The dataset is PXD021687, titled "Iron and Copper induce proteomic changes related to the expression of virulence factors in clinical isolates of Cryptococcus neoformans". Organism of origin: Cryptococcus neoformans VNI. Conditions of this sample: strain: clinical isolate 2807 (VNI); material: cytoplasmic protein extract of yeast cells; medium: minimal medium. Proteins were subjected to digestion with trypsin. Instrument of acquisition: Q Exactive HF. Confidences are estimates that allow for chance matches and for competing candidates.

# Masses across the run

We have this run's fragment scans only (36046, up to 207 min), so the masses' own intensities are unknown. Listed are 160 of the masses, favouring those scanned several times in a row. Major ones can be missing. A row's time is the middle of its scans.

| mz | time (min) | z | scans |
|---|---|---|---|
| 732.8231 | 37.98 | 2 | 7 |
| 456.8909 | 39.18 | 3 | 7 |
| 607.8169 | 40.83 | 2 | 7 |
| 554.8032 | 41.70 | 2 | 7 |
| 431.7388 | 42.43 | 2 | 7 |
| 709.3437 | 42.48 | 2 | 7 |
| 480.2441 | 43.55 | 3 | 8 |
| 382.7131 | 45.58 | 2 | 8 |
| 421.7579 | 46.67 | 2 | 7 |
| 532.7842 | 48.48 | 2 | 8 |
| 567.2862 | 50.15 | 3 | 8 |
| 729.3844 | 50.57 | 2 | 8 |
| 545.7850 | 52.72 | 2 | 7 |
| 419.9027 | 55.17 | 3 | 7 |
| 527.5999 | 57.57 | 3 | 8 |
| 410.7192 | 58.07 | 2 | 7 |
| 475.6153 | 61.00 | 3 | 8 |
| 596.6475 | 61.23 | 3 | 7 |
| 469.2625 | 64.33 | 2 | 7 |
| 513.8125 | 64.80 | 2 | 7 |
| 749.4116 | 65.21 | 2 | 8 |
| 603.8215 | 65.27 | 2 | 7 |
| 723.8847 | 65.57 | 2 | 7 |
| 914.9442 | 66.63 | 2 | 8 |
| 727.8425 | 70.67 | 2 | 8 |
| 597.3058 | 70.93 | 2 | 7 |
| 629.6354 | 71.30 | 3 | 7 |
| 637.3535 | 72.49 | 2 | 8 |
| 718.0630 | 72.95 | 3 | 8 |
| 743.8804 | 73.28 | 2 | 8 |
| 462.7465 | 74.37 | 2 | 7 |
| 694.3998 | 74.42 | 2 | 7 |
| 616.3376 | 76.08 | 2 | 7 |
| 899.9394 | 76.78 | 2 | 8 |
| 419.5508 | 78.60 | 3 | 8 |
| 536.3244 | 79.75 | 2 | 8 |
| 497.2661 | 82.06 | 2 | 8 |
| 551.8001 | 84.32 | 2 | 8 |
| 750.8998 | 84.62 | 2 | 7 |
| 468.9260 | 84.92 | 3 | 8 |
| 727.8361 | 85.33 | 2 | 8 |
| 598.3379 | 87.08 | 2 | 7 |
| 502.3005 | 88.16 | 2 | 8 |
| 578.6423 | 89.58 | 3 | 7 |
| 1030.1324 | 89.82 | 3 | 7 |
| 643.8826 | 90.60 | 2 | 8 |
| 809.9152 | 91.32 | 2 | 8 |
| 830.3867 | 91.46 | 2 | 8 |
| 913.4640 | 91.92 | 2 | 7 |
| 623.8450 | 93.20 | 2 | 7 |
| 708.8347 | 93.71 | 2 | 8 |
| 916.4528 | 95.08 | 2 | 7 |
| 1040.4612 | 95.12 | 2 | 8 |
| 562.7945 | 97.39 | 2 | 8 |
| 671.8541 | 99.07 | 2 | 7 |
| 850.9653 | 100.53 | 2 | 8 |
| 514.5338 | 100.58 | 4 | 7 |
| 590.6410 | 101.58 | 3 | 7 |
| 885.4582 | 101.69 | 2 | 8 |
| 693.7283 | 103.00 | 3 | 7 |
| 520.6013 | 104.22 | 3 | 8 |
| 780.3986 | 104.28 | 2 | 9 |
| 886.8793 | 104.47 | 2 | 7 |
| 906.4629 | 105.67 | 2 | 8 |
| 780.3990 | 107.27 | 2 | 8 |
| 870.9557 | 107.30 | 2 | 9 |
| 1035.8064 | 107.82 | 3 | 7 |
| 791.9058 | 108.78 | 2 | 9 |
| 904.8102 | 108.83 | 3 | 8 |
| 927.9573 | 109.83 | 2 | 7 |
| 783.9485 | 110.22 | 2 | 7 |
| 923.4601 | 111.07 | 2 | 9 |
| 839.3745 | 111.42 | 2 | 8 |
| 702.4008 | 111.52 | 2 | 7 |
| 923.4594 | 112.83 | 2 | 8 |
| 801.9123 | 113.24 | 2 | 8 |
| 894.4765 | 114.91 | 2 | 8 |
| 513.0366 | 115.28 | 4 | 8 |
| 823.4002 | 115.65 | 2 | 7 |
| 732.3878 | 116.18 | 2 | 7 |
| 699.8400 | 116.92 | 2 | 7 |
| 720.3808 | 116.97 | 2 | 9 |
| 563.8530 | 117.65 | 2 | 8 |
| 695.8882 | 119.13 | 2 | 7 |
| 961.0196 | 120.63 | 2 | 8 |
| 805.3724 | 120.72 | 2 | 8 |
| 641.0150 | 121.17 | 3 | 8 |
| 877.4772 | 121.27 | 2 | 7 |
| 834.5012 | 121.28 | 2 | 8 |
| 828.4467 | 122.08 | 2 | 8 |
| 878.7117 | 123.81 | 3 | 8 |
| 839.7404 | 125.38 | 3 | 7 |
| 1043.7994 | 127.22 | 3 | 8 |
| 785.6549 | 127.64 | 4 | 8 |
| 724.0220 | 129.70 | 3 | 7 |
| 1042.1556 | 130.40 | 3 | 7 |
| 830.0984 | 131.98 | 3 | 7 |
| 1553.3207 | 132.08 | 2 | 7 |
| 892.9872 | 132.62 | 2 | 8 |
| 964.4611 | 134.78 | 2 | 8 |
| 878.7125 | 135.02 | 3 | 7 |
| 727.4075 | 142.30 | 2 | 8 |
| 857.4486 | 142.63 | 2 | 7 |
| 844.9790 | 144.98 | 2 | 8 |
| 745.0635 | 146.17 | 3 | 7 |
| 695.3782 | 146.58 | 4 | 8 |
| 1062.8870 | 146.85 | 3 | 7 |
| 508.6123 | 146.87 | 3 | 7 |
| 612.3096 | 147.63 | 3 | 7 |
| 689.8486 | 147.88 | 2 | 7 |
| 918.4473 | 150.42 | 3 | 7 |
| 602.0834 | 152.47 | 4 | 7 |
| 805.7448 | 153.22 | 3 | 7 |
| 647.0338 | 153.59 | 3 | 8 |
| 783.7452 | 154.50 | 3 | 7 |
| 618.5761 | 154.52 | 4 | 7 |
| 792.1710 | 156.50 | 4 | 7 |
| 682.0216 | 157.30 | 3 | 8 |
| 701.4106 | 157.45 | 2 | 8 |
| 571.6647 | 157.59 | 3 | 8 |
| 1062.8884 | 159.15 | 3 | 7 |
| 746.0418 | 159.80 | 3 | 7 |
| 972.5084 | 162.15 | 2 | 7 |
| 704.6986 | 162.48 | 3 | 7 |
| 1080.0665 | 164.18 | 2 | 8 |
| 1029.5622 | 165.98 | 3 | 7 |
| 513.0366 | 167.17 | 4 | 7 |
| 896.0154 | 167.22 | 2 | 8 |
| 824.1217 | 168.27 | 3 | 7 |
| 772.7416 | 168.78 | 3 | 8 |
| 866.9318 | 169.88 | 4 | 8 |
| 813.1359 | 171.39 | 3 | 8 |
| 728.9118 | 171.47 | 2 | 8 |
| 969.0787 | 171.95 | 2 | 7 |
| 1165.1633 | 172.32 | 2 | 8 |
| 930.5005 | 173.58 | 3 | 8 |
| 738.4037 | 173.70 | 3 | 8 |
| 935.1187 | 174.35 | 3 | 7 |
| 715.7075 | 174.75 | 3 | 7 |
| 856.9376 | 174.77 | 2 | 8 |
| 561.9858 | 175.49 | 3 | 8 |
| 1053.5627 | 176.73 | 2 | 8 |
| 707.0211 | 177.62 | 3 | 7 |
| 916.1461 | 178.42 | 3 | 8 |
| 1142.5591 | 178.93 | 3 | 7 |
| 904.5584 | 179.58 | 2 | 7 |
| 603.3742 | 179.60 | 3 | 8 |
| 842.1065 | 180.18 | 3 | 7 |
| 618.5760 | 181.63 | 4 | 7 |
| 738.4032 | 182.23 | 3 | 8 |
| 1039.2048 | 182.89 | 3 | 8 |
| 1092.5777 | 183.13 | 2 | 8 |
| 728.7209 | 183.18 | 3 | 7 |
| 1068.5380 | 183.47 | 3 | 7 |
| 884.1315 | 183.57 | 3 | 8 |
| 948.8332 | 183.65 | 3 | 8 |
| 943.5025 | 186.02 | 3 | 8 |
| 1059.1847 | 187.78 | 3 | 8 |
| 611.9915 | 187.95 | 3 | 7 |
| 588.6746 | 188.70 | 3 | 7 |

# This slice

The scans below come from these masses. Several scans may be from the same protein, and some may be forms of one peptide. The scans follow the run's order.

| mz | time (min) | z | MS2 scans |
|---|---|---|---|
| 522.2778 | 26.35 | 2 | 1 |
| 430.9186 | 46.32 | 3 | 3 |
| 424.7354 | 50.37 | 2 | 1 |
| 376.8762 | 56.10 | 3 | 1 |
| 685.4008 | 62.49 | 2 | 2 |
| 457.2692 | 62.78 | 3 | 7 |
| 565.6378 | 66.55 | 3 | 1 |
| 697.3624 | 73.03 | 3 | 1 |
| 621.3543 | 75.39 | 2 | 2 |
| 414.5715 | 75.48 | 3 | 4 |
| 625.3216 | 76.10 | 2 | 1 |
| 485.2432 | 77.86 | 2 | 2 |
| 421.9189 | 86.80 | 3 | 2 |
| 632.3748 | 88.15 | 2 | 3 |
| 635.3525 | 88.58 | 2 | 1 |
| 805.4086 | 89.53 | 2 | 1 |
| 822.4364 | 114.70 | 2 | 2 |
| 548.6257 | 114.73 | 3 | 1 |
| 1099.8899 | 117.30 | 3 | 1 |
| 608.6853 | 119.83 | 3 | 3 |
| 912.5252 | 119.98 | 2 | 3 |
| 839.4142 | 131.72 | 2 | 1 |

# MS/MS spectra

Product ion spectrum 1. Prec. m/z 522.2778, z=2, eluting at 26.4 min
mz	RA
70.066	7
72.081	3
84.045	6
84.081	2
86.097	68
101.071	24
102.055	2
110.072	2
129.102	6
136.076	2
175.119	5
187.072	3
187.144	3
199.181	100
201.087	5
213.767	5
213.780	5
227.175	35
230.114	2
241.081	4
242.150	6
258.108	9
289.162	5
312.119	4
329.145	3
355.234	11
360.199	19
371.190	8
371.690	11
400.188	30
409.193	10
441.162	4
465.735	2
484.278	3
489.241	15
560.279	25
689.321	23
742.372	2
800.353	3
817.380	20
ID: LIQEAEANR - very high, 99%
Ion assignments: 175.119 y1+, 289.162 y2+, 360.199 y3+, 489.241 y4+, 560.279 y5+, 689.321 y6+, 817.380 y7+, 409.193 y7++, 465.735 y8++, 227.175 b2+, 355.234 b3+, 484.278 b4+, 800.353 y7-NH3+, 400.188 y7-H2O++, 199.181 a2+, 201.087 internal EA, 230.114 internal QE-CO, 242.150 internal IQ, 258.108 internal QE, 329.145 internal QEA, 371.190 internal IQE, 84.045 imm E-H2O, 86.097 imm L/I, 101.071 imm Q, 102.055 imm E

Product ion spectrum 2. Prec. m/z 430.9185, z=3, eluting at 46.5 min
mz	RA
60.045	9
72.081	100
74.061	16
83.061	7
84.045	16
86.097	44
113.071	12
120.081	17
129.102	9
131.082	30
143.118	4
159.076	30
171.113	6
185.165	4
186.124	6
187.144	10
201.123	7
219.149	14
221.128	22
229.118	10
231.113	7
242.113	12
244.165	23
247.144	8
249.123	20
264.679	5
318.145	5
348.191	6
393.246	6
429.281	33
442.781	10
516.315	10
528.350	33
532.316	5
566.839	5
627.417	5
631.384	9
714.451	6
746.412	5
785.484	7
ID: ASTFVASVVGKPK - very high, 99%
Ion assignments: 74.061 y1++, 244.165 y2+, 429.281 y4+, 528.350 y5+, 264.679 y5++, 627.417 y6+, 714.451 y7+, 785.484 y8+, 393.246 y8++, 442.781 y9++, 516.315 y10++, 566.839 y11++, 159.076 b2+, 129.102 y1-H2O+, 242.113 b3-H2O+, 131.082 a2+, 143.118 internal VA-CO, 171.113 internal VA, 186.124 internal GK, 219.149 internal FV-CO, 221.128 internal TF-CO, 231.113 internal TF-H2O, 247.144 internal FV, 249.123 internal TF, 348.191 internal TFV, 60.045 imm S, 72.081 imm V, 120.081 imm F

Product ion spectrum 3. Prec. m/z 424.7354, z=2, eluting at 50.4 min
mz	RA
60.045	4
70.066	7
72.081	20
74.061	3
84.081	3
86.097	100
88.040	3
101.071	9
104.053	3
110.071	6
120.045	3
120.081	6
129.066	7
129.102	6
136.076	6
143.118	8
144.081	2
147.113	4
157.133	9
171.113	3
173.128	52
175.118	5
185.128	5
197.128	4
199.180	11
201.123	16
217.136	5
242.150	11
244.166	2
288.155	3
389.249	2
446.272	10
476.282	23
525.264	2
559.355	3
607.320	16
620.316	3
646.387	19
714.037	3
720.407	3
ID: GALMSITR - very high, 99%
Ion assignments: 175.118 y1+, 389.249 y3+, 476.282 y4+, 607.320 y5+, 720.407 y6+, 129.066 b2+, 242.150 b3+, 101.071 a2+, 157.133 internal AL-CO, 173.128 internal SI-CO, 185.128 internal AL, 201.123 internal SI, 60.045 imm S, 74.061 imm T, 86.097 imm L/I, 104.053 imm M

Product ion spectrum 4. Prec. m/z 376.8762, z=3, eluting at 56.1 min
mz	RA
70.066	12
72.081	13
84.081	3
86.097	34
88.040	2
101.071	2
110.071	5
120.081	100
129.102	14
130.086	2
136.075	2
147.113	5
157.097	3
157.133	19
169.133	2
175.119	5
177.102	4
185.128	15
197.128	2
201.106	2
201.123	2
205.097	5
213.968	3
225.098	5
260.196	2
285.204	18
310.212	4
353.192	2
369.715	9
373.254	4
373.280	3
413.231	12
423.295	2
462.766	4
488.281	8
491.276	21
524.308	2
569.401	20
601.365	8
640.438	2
ID: FGVSHLDVVR - very high, 99%
Ion assignments: 175.119 y1+, 373.254 y3+, 488.281 y4+, 601.365 y5+, 369.715 y6++, 413.231 y7++, 462.766 y8++, 491.276 y9++, 205.097 b2+, 177.102 a2+, 129.102 internal GV-CO, 157.097 internal GV, 225.098 internal SH, 72.081 imm V, 86.097 imm L/I, 88.040 imm D, 110.071 imm H, 120.081 imm F

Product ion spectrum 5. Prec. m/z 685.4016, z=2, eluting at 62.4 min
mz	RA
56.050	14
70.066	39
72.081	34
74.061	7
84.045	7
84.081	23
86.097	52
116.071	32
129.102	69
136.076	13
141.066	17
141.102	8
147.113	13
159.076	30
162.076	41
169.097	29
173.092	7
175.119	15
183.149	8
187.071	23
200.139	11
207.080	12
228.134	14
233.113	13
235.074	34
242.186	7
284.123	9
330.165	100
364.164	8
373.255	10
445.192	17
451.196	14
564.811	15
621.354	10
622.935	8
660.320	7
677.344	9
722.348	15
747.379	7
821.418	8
ID: KLFGVSHLDVVR - high, 90%
Ion assignments: 175.119 y1+, 373.255 y3+, 564.811 y10++, 621.354 y11++, 242.186 b2+, 72.081 imm V, 84.081 imm K-NH3, 86.097 imm L/I

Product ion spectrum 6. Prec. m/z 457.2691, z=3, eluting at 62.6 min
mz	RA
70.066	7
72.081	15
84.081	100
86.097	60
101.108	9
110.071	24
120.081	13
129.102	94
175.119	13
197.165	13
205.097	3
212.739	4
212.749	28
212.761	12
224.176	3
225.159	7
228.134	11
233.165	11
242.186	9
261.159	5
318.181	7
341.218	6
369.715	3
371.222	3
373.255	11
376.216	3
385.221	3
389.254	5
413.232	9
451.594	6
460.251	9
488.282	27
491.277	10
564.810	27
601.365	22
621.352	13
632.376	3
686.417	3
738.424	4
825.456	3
Same neutral mass as scan 5, at another charge and at about the same time. Recurring here: scan 5's b2+, y1+, y3+, y10++ and y11++.
ID: KLFGVSHLDVVR - very high, 99%
Ion assignments: 175.119 y1+, 373.255 y3+, 488.282 y4+, 601.365 y5+, 738.424 y6+, 369.715 y6++, 825.456 y7+, 413.232 y7++, 491.277 y9++, 564.810 y10++, 621.352 y11++, 242.186 b2+, 389.254 b3+, 632.376 b6+, 385.221 b7++, 224.176 b2-H2O+, 225.159 b2-NH3+, 376.216 b7-H2O++, 101.108 a1+, 451.594 parent-NH3+++, 205.097 internal FG, 233.165 internal LF-CO, 261.159 internal LF, 318.181 internal LFG, 72.081 imm V, 84.081 imm K-NH3, 86.097 imm L/I, 110.071 imm H, 120.081 imm F

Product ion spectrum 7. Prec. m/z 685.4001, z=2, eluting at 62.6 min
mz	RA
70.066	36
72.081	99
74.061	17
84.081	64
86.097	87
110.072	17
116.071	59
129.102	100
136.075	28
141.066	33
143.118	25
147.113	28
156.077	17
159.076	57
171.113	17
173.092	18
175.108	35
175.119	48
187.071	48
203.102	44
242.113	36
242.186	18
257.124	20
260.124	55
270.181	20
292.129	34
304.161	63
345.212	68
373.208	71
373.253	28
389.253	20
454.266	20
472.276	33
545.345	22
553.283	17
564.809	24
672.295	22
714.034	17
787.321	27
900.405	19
The same neutral mass as scan 6, in a different charge state and at about the same time. Recurring here: scan 6's b2+, b3+, y1+, y3+ and y10++.
ID: KLFGVSHLDVVR - high, 90%
Ion assignments: 175.119 y1+, 373.253 y3+, 564.809 y10++, 242.186 b2+, 389.253 b3+, 545.345 b5+, 72.081 imm V, 84.081 imm K-NH3, 86.097 imm L/I, 110.072 imm H

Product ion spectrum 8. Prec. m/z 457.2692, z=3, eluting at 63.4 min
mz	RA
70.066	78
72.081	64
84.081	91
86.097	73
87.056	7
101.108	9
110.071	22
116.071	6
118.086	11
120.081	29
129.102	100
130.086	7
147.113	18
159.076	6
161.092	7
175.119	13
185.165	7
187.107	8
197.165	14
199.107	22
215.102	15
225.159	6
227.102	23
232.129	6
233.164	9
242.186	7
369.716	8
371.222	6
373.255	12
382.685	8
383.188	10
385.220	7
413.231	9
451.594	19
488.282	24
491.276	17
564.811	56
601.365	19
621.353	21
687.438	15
Same neutral mass as scan 7, in a different charge state. Recurring here: that scan's b2+, y1+, y3+ and y10++.
ID: KLFGVSHLDVVR - very high, 99%
Ion assignments: 175.119 y1+, 373.255 y3+, 488.282 y4+, 601.365 y5+, 369.716 y6++, 413.231 y7++, 491.276 y9++, 564.811 y10++, 621.353 y11++, 242.186 b2+, 385.220 b7++, 225.159 b2-NH3+, 101.108 a1+, 451.594 parent-NH3+++, 187.107 internal VS, 215.102 internal DV, 72.081 imm V, 84.081 imm K-NH3, 86.097 imm L/I, 110.071 imm H, 120.081 imm F

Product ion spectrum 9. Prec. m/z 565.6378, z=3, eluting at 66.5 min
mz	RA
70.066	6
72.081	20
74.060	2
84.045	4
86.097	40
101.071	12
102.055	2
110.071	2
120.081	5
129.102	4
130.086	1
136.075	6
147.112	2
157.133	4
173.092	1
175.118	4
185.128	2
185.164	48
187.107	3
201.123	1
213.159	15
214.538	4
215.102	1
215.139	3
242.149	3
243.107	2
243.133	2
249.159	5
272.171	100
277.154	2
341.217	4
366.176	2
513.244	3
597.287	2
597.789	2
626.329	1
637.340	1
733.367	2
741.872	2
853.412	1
ID: VIQNSQQIFHIDPR - high, 90%
Ion assignments: 175.118 y1+, 272.171 y2+, 637.340 y5+, 741.872 y12++, 213.159 b2+, 341.217 b3+, 733.367 y12-NH3++, 185.164 a2+, 242.149 internal IQ, 243.107 internal QN, 366.176 internal HID, 513.244 internal FHID, 70.066 imm P, 72.081 imm V, 84.045 imm Q-NH3, 86.097 imm L/I, 101.071 imm Q, 110.071 imm H, 120.081 imm F

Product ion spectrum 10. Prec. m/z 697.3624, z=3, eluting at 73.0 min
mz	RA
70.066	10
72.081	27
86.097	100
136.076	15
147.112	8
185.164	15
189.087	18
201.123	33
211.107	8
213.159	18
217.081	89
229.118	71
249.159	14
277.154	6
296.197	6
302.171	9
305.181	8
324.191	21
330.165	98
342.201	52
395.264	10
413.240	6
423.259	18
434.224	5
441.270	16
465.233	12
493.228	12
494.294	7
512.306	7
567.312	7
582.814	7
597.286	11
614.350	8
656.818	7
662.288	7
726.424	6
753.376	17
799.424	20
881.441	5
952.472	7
ID: SEIYPDGTPGHPLPVNIQR - high, 90%
Ion assignments: 726.424 y6+, 614.350 y11++, 799.424 y15++, 217.081 b2+, 330.165 b3+, 493.228 b4+, 189.087 a2+, 302.171 a3+, 465.233 a4+, 249.159 internal IY-CO, 277.154 internal IY, 70.066 imm P, 72.081 imm V, 86.097 imm L/I, 136.076 imm Y
Apparently also in the isolation window: EVIVAQGVYESAK, 2+, precursor 696.87. Ions: 147.112 y1+, 229.118 b2+, 305.181 y3+, 342.201 b3+, 434.224 y4+, 441.270 b4+, 512.306 b5+, 597.286 y5+, 753.376 y7+, 952.472 y9+

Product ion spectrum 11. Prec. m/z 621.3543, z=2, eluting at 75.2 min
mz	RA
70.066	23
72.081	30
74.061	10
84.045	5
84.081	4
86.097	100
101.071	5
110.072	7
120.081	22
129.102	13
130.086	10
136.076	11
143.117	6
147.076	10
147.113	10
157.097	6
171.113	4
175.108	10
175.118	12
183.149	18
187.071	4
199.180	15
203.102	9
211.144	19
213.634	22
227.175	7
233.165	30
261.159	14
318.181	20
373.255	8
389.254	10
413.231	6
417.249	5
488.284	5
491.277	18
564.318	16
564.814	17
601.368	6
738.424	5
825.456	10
Against scan 4, this peptide measures about 113.09 Da heavier. Shared peaks include that scan's y1+, y3+, y4+, y5+, y7++ and y9++. Moved by the same mass: that scan's b2+ to 318.181 (b3+ here).
ID: LFGVSHLDVVR - very high, 99%
Ion assignments: 175.118 y1+, 373.255 y3+, 488.284 y4+, 601.368 y5+, 738.424 y6+, 825.456 y7+, 413.231 y7++, 491.277 y9++, 564.814 y10++, 261.159 b2+, 318.181 b3+, 417.249 b4+, 233.165 a2+, 389.254 a4+, 129.102 internal GV-CO, 157.097 internal GV, 72.081 imm V, 86.097 imm L/I, 110.072 imm H, 120.081 imm F

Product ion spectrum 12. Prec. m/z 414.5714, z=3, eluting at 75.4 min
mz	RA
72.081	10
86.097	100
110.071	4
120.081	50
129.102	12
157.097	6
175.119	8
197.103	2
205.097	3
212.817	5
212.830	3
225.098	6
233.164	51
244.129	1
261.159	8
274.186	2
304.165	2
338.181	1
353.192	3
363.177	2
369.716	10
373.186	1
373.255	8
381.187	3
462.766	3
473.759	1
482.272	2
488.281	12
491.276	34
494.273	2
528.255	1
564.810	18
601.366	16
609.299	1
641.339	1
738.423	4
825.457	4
The same neutral mass as scan 11, at another charge and at about the same time. Shared peaks include that scan's y1+, y3+, y4+, y5+, y6+, y7+, y9++ and y10++.
ID: LFGVSHLDVVR - very high, 99%
Ion assignments: 175.119 y1+, 274.186 y2+, 373.255 y3+, 488.281 y4+, 601.366 y5+, 738.423 y6+, 369.716 y6++, 825.457 y7+, 462.766 y8++, 491.276 y9++, 564.810 y10++, 261.159 b2+, 641.339 b6+, 482.272 y9-H2O++, 233.164 a2+, 129.102 internal GV-CO, 157.097 internal GV, 197.103 internal SH-CO, 205.097 internal FG, 225.098 internal SH, 244.129 internal GVS, 304.165 internal FGV, 338.181 internal SHL, 381.187 internal GVSH, 72.081 imm V, 86.097 imm L/I, 110.071 imm H, 120.081 imm F

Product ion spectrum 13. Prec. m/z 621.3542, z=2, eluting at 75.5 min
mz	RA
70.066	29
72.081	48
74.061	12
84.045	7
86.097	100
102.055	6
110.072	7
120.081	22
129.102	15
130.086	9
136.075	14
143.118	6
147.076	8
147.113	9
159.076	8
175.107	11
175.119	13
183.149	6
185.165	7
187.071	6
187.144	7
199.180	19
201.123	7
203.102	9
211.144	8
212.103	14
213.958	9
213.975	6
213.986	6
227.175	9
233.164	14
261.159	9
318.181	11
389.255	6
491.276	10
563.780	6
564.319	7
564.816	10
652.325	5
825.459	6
The same precursor as scan 11 and at about the same time. Shared peaks include scan 11's b2+, b3+, y1+, y7+, y9++ and y10++.
ID: LFGVSHLDVVR - very high, 99%
Ion assignments: 175.119 y1+, 825.459 y7+, 491.276 y9++, 564.816 y10++, 261.159 b2+, 318.181 b3+, 233.164 a2+, 72.081 imm V, 86.097 imm L/I, 110.072 imm H, 120.081 imm F

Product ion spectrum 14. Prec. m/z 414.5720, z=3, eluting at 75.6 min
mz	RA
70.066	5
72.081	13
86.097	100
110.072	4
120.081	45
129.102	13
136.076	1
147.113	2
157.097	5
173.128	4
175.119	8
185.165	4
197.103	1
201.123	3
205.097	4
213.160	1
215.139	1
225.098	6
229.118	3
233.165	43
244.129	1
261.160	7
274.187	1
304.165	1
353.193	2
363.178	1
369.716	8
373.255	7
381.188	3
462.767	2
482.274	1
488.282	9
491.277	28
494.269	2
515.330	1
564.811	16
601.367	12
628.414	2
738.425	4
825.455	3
The same neutral mass as scan 11, at another charge and at about the same time. Recurring here: scan 11's y1+, y3+, y4+, y5+, y6+, y7+, y9++ and y10++.
ID: LFGVSHLDVVR - very high, 99%
Ion assignments: 175.119 y1+, 274.187 y2+, 373.255 y3+, 488.282 y4+, 601.367 y5+, 738.425 y6+, 369.716 y6++, 825.455 y7+, 462.767 y8++, 491.277 y9++, 564.811 y10++, 261.160 b2+, 482.274 y9-H2O++, 233.165 a2+, 129.102 internal GV-CO, 157.097 internal GV, 197.103 internal SH-CO, 201.123 internal LD-CO, 205.097 internal FG, 225.098 internal SH, 229.118 internal LD, 244.129 internal GVS, 304.165 internal FGV, 381.188 internal GVSH, 72.081 imm V, 86.097 imm L/I, 110.072 imm H, 120.081 imm F

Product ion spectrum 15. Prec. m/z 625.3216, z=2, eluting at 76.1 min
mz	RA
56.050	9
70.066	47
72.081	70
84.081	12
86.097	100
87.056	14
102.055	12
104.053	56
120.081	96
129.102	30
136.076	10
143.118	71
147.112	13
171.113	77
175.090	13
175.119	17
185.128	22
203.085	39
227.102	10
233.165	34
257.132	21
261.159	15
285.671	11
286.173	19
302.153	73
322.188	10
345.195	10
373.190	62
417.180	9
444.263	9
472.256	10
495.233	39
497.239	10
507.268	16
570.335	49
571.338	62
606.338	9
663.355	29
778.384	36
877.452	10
ID: AVMAVDGVNAFR - very high, 99%
Ion assignments: 175.119 y1+, 322.188 y2+, 507.268 y4+, 606.338 y5+, 663.355 y6+, 778.384 y7+, 877.452 y8+, 171.113 b2+, 302.153 b3+, 373.190 b4+, 472.256 b5+, 143.118 a2+, 345.195 a4+, 444.263 a5+, 175.090 internal MA-CO, 203.085 internal MA, 417.180 internal MAVD, 72.081 imm V, 87.056 imm N, 104.053 imm M, 120.081 imm F

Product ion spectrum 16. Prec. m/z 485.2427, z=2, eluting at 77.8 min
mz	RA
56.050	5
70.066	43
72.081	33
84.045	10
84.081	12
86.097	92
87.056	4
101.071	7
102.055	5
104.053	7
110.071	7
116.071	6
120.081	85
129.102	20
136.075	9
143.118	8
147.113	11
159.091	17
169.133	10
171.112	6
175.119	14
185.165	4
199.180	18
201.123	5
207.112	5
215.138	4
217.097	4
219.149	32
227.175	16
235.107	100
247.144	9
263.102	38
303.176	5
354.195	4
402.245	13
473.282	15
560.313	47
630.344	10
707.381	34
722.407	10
ID: DFFSAVQR - very high, 99%
Ion assignments: 175.119 y1+, 303.176 y2+, 402.245 y3+, 473.282 y4+, 560.313 y5+, 707.381 y6+, 354.195 y6++, 263.102 b2+, 235.107 a2+, 143.118 internal AV-CO, 171.112 internal AV, 72.081 imm V, 84.045 imm Q-NH3, 101.071 imm Q, 120.081 imm F

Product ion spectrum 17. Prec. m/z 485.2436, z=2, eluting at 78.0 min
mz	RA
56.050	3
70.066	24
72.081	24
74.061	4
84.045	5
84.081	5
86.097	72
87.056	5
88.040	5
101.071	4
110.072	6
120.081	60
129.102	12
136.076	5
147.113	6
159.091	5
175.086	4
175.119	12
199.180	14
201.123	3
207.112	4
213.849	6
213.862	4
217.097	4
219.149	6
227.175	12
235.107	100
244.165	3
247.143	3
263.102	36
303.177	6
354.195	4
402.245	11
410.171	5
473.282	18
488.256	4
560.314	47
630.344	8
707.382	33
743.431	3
The same precursor as scan 16 and at about the same time. Shared peaks include that scan's b2+, y1+, y2+, y3+, y4+, y5+, y6+ and y6++.
ID: DFFSAVQR - very high, 99%
Ion assignments: 175.119 y1+, 303.177 y2+, 402.245 y3+, 473.282 y4+, 560.314 y5+, 707.382 y6+, 354.195 y6++, 263.102 b2+, 410.171 b3+, 88.040 a1+, 235.107 a2+, 72.081 imm V, 84.045 imm Q-NH3, 101.071 imm Q, 120.081 imm F

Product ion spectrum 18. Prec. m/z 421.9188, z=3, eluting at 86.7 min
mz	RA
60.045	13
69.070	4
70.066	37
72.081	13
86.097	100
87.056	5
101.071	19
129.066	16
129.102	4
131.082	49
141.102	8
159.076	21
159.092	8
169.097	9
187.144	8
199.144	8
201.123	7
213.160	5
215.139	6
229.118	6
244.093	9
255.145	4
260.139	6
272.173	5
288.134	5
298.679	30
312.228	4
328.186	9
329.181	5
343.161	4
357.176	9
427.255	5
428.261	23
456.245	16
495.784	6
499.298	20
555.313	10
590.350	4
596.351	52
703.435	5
ID: GADIVVIPAGVPR - very high, 99%
Ion assignments: 272.173 y2+, 428.261 y4+, 499.298 y5+, 596.351 y6+, 298.679 y6++, 129.066 b2+, 244.093 b3+, 357.176 b4+, 456.245 b5+, 555.313 b6+, 255.145 y2-NH3+, 101.071 a2+, 329.181 a4+, 141.102 internal PA-CO, 169.097 internal PA, 199.144 internal VV, 201.123 internal DI-CO, 213.160 internal IV, 229.118 internal DI, 312.228 internal IVV, 328.186 internal DIV, 427.255 internal DIVV, 70.066 imm P, 72.081 imm V, 86.097 imm L/I

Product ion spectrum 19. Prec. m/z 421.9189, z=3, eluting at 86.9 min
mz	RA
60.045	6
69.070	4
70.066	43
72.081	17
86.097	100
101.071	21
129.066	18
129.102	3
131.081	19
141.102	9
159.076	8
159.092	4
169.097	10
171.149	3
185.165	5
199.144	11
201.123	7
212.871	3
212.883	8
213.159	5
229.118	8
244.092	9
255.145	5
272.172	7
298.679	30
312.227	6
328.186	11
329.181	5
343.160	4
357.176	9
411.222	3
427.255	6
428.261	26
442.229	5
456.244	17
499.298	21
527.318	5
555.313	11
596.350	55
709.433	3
Same precursor as scan 18 and at about the same time. The peaks in common include that scan's b4+, b5+, b6+, y2+, y4+, y5+, y6+ and y6++.
ID: GADIVVIPAGVPR - very high, 99%
Ion assignments: 272.172 y2+, 428.261 y4+, 499.298 y5+, 596.350 y6+, 298.679 y6++, 709.433 y7+, 129.066 b2+, 244.092 b3+, 357.176 b4+, 456.244 b5+, 555.313 b6+, 255.145 y2-NH3+, 101.071 a2+, 329.181 a4+, 527.318 a6+, 141.102 internal PA-CO, 169.097 internal PA, 171.149 internal VV-CO, 185.165 internal IV-CO, 199.144 internal VV, 201.123 internal DI-CO, 213.159 internal IV, 229.118 internal DI, 312.227 internal IVV, 328.186 internal DIV, 427.255 internal DIVV, 70.066 imm P, 72.081 imm V, 86.097 imm L/I

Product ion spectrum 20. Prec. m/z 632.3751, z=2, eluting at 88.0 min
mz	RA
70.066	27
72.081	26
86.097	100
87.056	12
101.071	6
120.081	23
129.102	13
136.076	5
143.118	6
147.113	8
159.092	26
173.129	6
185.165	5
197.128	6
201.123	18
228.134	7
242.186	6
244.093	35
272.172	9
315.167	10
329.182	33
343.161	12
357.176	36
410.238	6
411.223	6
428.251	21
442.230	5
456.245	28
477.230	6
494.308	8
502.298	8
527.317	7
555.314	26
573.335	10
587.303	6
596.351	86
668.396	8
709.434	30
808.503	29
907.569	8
Same neutral mass as scan 19, at another charge. Recurring here: that scan's b3+, b4+, b5+, b6+, y2+, y6+ and y7+.
ID: GADIVVIPAGVPR - very high, 99%
Ion assignments: 272.172 y2+, 596.351 y6+, 709.434 y7+, 808.503 y8+, 907.569 y9+, 244.093 b3+, 357.176 b4+, 456.245 b5+, 555.314 b6+, 668.396 b7+, 101.071 a2+, 329.182 a4+, 428.251 a5+, 527.317 a6+, 197.128 internal VP, 228.134 internal AGV, 70.066 imm P, 72.081 imm V, 86.097 imm L/I

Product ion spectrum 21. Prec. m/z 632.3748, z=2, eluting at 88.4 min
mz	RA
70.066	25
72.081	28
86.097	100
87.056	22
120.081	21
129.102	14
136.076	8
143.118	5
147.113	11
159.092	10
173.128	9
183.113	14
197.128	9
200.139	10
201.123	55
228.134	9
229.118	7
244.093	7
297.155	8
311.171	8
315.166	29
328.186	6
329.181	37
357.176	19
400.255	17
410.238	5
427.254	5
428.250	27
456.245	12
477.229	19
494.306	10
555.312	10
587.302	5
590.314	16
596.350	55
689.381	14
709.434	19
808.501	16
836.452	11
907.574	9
The same neutral mass as scan 19, in a different charge state. Shared peaks include that scan's b3+, b4+, b5+, b6+, y6+ and y7+.
ID: GADIVVIPAGVPR - high, 90%
Ion assignments: 596.350 y6+, 709.434 y7+, 808.501 y8+, 907.574 y9+, 244.093 b3+, 357.176 b4+, 456.245 b5+, 555.312 b6+, 329.181 a4+, 197.128 internal VP, 228.134 internal AGV, 229.118 internal DI, 328.186 internal DIV, 427.254 internal DIVV, 70.066 imm P, 72.081 imm V, 86.097 imm L/I
Apparently also in the isolation window: LSNIFVIGEGSK, 2+, precursor 632.35. Ions: 147.113 y1+, 201.123 b2+, 315.166 b3+, 428.250 b4+, 477.229 y5+, 590.314 y6+, 689.381 y7+, 836.452 y8+

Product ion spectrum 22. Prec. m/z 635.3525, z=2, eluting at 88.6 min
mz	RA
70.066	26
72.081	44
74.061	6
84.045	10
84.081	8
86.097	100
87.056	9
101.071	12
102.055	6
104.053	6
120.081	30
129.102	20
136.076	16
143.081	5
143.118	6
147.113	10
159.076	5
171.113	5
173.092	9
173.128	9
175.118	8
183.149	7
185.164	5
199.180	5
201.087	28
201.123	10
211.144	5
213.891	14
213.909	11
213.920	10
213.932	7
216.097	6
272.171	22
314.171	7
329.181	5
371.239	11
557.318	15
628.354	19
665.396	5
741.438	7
ID: AELSQIAWVPR - very high, 99%
Ion assignments: 175.118 y1+, 272.171 y2+, 371.239 y3+, 557.318 y4+, 628.354 y5+, 741.438 y6+, 201.087 b2+, 314.171 b3+, 173.092 a2+, 173.128 internal LS-CO, 201.123 internal LS, 216.097 internal SQ, 329.181 internal LSQ, 70.066 imm P, 72.081 imm V, 84.045 imm E-H2O, 86.097 imm L/I, 101.071 imm Q, 102.055 imm E

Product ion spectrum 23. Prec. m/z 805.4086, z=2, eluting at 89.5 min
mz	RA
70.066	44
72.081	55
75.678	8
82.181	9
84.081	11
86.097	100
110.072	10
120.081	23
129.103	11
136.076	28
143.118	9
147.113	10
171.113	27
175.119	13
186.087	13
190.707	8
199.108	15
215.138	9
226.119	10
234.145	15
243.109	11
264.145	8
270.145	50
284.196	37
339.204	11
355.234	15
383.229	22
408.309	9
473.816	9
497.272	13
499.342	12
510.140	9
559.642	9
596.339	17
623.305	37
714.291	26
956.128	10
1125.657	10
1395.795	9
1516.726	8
ID: TPALNVYLDPEYSK - very high, 99%
Ion assignments: 147.113 y1+, 234.145 y2+, 623.305 y5+, 199.108 b2+, 270.145 b3+, 383.229 b4+, 497.272 b5+, 596.339 b6+, 129.103 y1-H2O+, 171.113 a2+, 355.234 a4+, 70.066 imm P, 72.081 imm V, 84.081 imm K-NH3, 86.097 imm L/I, 136.076 imm Y

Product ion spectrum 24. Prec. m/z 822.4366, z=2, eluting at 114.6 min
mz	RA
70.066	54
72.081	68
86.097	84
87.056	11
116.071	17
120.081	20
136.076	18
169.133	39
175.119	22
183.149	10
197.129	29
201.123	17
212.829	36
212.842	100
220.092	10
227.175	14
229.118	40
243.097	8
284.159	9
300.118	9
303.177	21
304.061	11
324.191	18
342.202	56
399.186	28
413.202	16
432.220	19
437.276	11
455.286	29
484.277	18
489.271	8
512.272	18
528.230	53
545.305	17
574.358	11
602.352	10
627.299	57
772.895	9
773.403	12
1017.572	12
ID: VPSDLDPVYLLEQR - very high, 99%
Ion assignments: 175.119 y1+, 303.177 y2+, 432.220 y3+, 545.305 y4+, 1017.572 y8+, 772.895 y13++, 197.129 b2+, 284.159 b3+, 399.186 b4+, 512.272 b5+, 627.299 b6+, 169.133 a2+, 484.277 a5+, 201.123 internal DL-CO, 227.175 internal LL, 229.118 internal DL, 300.118 internal PSD, 413.202 internal PSDL, 528.230 internal PSDLD, 70.066 imm P, 72.081 imm V, 86.097 imm L/I, 136.076 imm Y, 773.403 y13++ isotope

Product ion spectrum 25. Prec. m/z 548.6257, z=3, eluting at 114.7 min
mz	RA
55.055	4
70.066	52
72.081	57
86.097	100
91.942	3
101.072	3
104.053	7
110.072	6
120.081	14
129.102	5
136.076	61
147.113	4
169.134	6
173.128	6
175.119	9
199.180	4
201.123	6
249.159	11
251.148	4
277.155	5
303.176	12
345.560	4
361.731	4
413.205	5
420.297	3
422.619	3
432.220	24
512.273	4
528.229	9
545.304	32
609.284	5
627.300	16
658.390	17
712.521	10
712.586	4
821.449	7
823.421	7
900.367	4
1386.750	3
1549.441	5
The same neutral mass as scan 24, in a different charge state and at about the same time. The peaks in common include scan 24's b5+, b6+, y1+, y2+, y3+ and y4+.
ID: VPSDLDPVYLLEQR - very high, 99%
Ion assignments: 175.119 y1+, 303.176 y2+, 432.220 y3+, 545.304 y4+, 658.390 y5+, 821.449 y6+, 512.273 b5+, 627.300 b6+, 823.421 b8+, 609.284 b6-H2O+, 169.134 a2+, 249.159 internal YL-CO, 277.155 internal YL, 413.205 internal PSDL, 528.229 internal PSDLD, 70.066 imm P, 72.081 imm V, 86.097 imm L/I, 101.072 imm Q, 136.076 imm Y

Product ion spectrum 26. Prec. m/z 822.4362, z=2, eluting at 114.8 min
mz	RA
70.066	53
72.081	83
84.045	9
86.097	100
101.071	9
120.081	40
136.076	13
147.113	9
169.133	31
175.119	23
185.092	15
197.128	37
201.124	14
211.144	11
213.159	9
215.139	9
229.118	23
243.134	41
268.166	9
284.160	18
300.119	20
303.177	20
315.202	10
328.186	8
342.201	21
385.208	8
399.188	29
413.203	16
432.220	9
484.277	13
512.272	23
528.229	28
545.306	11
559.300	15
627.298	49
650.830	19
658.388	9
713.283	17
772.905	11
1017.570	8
Same precursor as scan 24 and at about the same time. The peaks in common include that scan's b5+, b6+, y1+, y2+, y3+, y4+, y8+ and y13++.
ID: VPSDLDPVYLLEQR - very high, 99%
Ion assignments: 175.119 y1+, 303.177 y2+, 432.220 y3+, 545.306 y4+, 658.388 y5+, 1017.570 y8+, 772.905 y13++, 197.128 b2+, 284.160 b3+, 399.188 b4+, 512.272 b5+, 627.298 b6+, 169.133 a2+, 484.277 a5+, 185.092 internal PS, 201.124 internal DL-CO, 215.139 internal LE-CO, 229.118 internal DL, 243.134 internal LE, 300.119 internal PSD, 413.203 internal PSDL, 528.229 internal PSDLD, 70.066 imm P, 72.081 imm V, 84.045 imm E-H2O, 86.097 imm L/I, 101.071 imm Q, 136.076 imm Y

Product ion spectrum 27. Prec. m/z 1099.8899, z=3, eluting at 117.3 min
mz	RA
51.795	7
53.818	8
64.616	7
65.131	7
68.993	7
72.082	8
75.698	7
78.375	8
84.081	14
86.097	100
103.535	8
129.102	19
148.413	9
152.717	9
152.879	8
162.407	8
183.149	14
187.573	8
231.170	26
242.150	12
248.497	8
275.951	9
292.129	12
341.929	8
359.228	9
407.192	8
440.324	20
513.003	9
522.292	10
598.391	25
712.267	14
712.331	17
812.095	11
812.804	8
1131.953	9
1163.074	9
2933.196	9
ID: KPRFQQGAFTITHYAHEVTYDVEGFVEK - low, 60%
Ion assignments: 522.292 y4+, 129.102 y1-H2O+, 72.082 imm V, 84.081 imm K-NH3, 86.097 imm L/I

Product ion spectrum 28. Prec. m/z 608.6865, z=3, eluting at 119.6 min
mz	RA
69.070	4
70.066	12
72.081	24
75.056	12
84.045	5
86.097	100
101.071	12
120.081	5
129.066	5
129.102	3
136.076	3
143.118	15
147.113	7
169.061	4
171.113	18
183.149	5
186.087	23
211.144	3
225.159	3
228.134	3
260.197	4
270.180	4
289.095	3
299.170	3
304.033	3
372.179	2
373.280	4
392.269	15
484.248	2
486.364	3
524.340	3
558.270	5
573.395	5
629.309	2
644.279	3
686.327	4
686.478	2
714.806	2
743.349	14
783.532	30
ID: AVVC[Carbamidomethyl]GAAGGIGQPLSLLLK - very high, 99%
Ion assignments: 147.113 y1+, 260.197 y2+, 373.280 y3+, 486.364 y4+, 573.395 y5+, 686.478 y6+, 783.532 y7+, 392.269 y7++, 171.113 b2+, 270.180 b3+, 558.270 b6+, 629.309 b7+, 686.327 b8+, 743.349 b9+, 129.102 y1-H2O+, 143.118 a2+, 129.066 internal GA, 183.149 internal PL-CO, 186.087 internal GQ, 211.144 internal PL, 228.134 internal GGI, 289.095 internal C[Carbamidomethyl]GA, 299.170 internal IGQ, 524.340 internal PLSLL, 70.066 imm P, 72.081 imm V, 84.045 imm Q-NH3, 86.097 imm L/I, 101.071 imm Q

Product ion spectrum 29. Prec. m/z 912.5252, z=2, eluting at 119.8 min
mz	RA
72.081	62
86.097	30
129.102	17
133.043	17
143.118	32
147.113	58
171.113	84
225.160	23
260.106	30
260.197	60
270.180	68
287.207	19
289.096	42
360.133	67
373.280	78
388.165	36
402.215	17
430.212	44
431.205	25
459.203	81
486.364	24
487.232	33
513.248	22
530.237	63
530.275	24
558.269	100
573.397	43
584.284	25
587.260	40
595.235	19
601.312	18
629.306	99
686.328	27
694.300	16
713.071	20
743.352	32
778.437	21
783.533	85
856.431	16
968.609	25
The same neutral mass as scan 28, in a different charge state and at about the same time. Recurring here: that scan's b8+, b9+, y1+, y2+, y3+, y4+, y5+ and y7+.
ID: AVVC[Carbamidomethyl]GAAGGIGQPLSLLLK - very high, 99%
Ion assignments: 147.113 y1+, 260.197 y2+, 373.280 y3+, 486.364 y4+, 573.397 y5+, 783.533 y7+, 968.609 y9+, 171.113 b2+, 270.180 b3+, 430.212 b4+, 487.232 b5+, 558.269 b6+, 629.306 b7+, 686.328 b8+, 743.352 b9+, 856.431 b10+, 129.102 y1-H2O+, 143.118 a2+, 402.215 a4+, 530.275 a6+, 601.312 a7+, 260.106 internal VC[Carbamidomethyl], 289.096 internal C[Carbamidomethyl]GA, 360.133 internal C[Carbamidomethyl]GAA, 388.165 internal VC[Carbamidomethyl]GA, 72.081 imm V, 86.097 imm L/I, 133.043 imm C(cam)

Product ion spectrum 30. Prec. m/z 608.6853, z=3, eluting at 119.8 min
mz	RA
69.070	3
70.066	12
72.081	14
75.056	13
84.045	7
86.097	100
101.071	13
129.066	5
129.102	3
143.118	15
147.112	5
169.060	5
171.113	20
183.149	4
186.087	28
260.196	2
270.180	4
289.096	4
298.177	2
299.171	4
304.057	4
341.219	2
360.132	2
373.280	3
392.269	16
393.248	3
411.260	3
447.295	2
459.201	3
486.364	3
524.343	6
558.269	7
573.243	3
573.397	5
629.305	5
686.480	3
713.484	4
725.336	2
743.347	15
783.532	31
Same neutral mass as scan 29, in a different charge state and at about the same time. The peaks in common include that scan's b7+, b9+, y1+, y2+, y3+, y4+, y5+ and y7+.
ID: AVVC[Carbamidomethyl]GAAGGIGQPLSLLLK - very high, 99%
Ion assignments: 147.112 y1+, 260.196 y2+, 373.280 y3+, 486.364 y4+, 573.397 y5+, 686.480 y6+, 783.532 y7+, 392.269 y7++, 171.113 b2+, 270.180 b3+, 558.269 b6+, 629.305 b7+, 743.347 b9+, 129.102 y1-H2O+, 447.295 y8-H2O++, 725.336 b9-H2O+, 143.118 a2+, 129.066 internal GA, 186.087 internal GQ, 289.096 internal C[Carbamidomethyl]GA, 298.177 internal PLS, 299.171 internal IGQ, 360.132 internal C[Carbamidomethyl]GAA, 411.260 internal PLSL, 524.343 internal PLSLL, 70.066 imm P, 72.081 imm V, 84.045 imm Q-NH3, 86.097 imm L/I, 101.071 imm Q

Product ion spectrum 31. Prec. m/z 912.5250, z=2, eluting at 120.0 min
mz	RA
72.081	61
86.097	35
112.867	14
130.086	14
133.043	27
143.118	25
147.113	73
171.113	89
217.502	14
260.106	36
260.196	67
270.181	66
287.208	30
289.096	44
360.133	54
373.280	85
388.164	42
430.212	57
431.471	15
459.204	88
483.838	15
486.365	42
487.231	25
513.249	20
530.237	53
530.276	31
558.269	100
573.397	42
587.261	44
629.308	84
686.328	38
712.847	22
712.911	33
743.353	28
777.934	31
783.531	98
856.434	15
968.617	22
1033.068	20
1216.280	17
The same precursor as scan 29 and at about the same time. The peaks in common include scan 29's b10+, y1+, y2+, y3+, y4+, y5+, y7+ and y9+.
ID: AVVC[Carbamidomethyl]GAAGGIGQPLSLLLK - very high, 99%
Ion assignments: 147.113 y1+, 260.196 y2+, 373.280 y3+, 486.365 y4+, 573.397 y5+, 783.531 y7+, 968.617 y9+, 777.934 y16++, 171.113 b2+, 270.181 b3+, 430.212 b4+, 487.231 b5+, 558.269 b6+, 629.308 b7+, 686.328 b8+, 743.353 b9+, 856.434 b10+, 130.086 y1-NH3+, 143.118 a2+, 530.276 a6+, 260.106 internal VC[Carbamidomethyl], 289.096 internal C[Carbamidomethyl]GA, 360.133 internal C[Carbamidomethyl]GAA, 388.164 internal VC[Carbamidomethyl]GA, 72.081 imm V, 86.097 imm L/I, 133.043 imm C(cam)

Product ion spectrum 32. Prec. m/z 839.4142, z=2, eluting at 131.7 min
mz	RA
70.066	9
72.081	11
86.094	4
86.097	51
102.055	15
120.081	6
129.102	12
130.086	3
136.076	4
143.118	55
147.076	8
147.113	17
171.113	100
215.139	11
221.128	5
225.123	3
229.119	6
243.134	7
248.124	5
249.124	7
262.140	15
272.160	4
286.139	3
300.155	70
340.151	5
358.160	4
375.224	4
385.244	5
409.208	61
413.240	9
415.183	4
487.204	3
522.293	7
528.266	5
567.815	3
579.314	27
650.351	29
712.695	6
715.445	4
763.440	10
ID: ELDELEALDAERFK - low, 55%
Ion assignments: 147.113 y1+, 243.134 b2+, 358.160 b3+, 487.204 b4+, 129.102 y1-H2O+, 130.086 y1-NH3+, 225.123 b2-H2O+, 340.151 b3-H2O+, 102.055 a1+, 215.139 a2+, 300.155 internal ALD, 86.097 imm L/I, 120.081 imm F

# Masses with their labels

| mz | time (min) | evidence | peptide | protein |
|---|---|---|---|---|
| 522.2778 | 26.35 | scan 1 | LIQEAEANR | DNA-directed RNA polymerase subunit (J9VSQ4) |
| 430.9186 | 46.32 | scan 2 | ASTFVASVVGKPK | malate dehydrogenase (J9VPV1) |
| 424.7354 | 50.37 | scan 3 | GALMSITR | DNA-directed RNA polymerase subunit (J9VSQ4) |
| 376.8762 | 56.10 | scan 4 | FGVSHLDVVR | malate dehydrogenase (J9VPV1) |
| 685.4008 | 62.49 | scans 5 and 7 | KLFGVSHLDVVR | malate dehydrogenase (J9VPV1) |
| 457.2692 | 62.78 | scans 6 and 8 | KLFGVSHLDVVR | malate dehydrogenase (J9VPV1) |
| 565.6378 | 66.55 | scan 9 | VIQNSQQIFHIDPR | DNA-directed RNA polymerase subunit (J9VSQ4) |
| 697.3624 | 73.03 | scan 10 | SEIYPDGTPGHPLPVNIQR | DNA-directed RNA polymerase subunit (J9VSQ4) |
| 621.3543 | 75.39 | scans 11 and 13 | LFGVSHLDVVR | malate dehydrogenase (J9VPV1) |
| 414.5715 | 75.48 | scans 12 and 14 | LFGVSHLDVVR | malate dehydrogenase (J9VPV1) |
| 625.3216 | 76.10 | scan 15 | AVMAVDGVNAFR | DNA-directed RNA polymerase subunit (J9VSQ4) |
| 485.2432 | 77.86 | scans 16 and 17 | DFFSAVQR | DNA-directed RNA polymerase subunit (J9VSQ4) |
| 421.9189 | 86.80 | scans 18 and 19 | GADIVVIPAGVPR | malate dehydrogenase (J9VPV1) |
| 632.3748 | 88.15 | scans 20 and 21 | GADIVVIPAGVPR | malate dehydrogenase (J9VPV1) |
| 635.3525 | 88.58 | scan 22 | AELSQIAWVPR | DNA-directed RNA polymerase subunit (J9VSQ4) |
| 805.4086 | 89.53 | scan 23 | TPALNVYLDPEYSK | DNA-directed RNA polymerase subunit (J9VSQ4) |
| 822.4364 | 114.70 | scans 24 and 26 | VPSDLDPVYLLEQR | DNA-directed RNA polymerase subunit (J9VSQ4) |
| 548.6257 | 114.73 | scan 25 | VPSDLDPVYLLEQR | DNA-directed RNA polymerase subunit (J9VSQ4) |
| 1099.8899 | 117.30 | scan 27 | KPRFQQGAFTITHYAHEVTYDVEGFVEK (uncertain) | MYO2 (J9VKA5), if the peptide is right |
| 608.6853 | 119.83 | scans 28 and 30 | AVVC[Carbamidomethyl]GAAGGIGQPLSLLLK | malate dehydrogenase (J9VPV1) |
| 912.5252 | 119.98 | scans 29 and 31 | AVVC[Carbamidomethyl]GAAGGIGQPLSLLLK | malate dehydrogenase (J9VPV1) |
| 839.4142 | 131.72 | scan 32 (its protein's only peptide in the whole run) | ELDELEALDAERFK (uncertain) | AAT family amino acid transporter (J9W019), if the peptide is right (rests on one peptide) |

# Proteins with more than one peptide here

- Scans 1, 3, 9, 10, 15, 16, 17, 22, 23, 24, 25 and 26: 9 peptides of DNA-directed RNA polymerase subunit (CNAG_02166, J9VSQ4). These scans cover residues 515-525, 661-668, 710-718, 960-1006, 1129-1142, 1328-1339 and 1392-1399 of its 1786 residues.
- Scans 2, 4, 5, 6, 7, 8, 11, 12, 13, 14, 18, 19, 20, 21, 28, 29, 30 and 31: 6 peptides of malate dehydrogenase (CNAG_03266, J9VPV1). These scans cover residues 4-22, 70-82 and 143-167 of its 336 residues.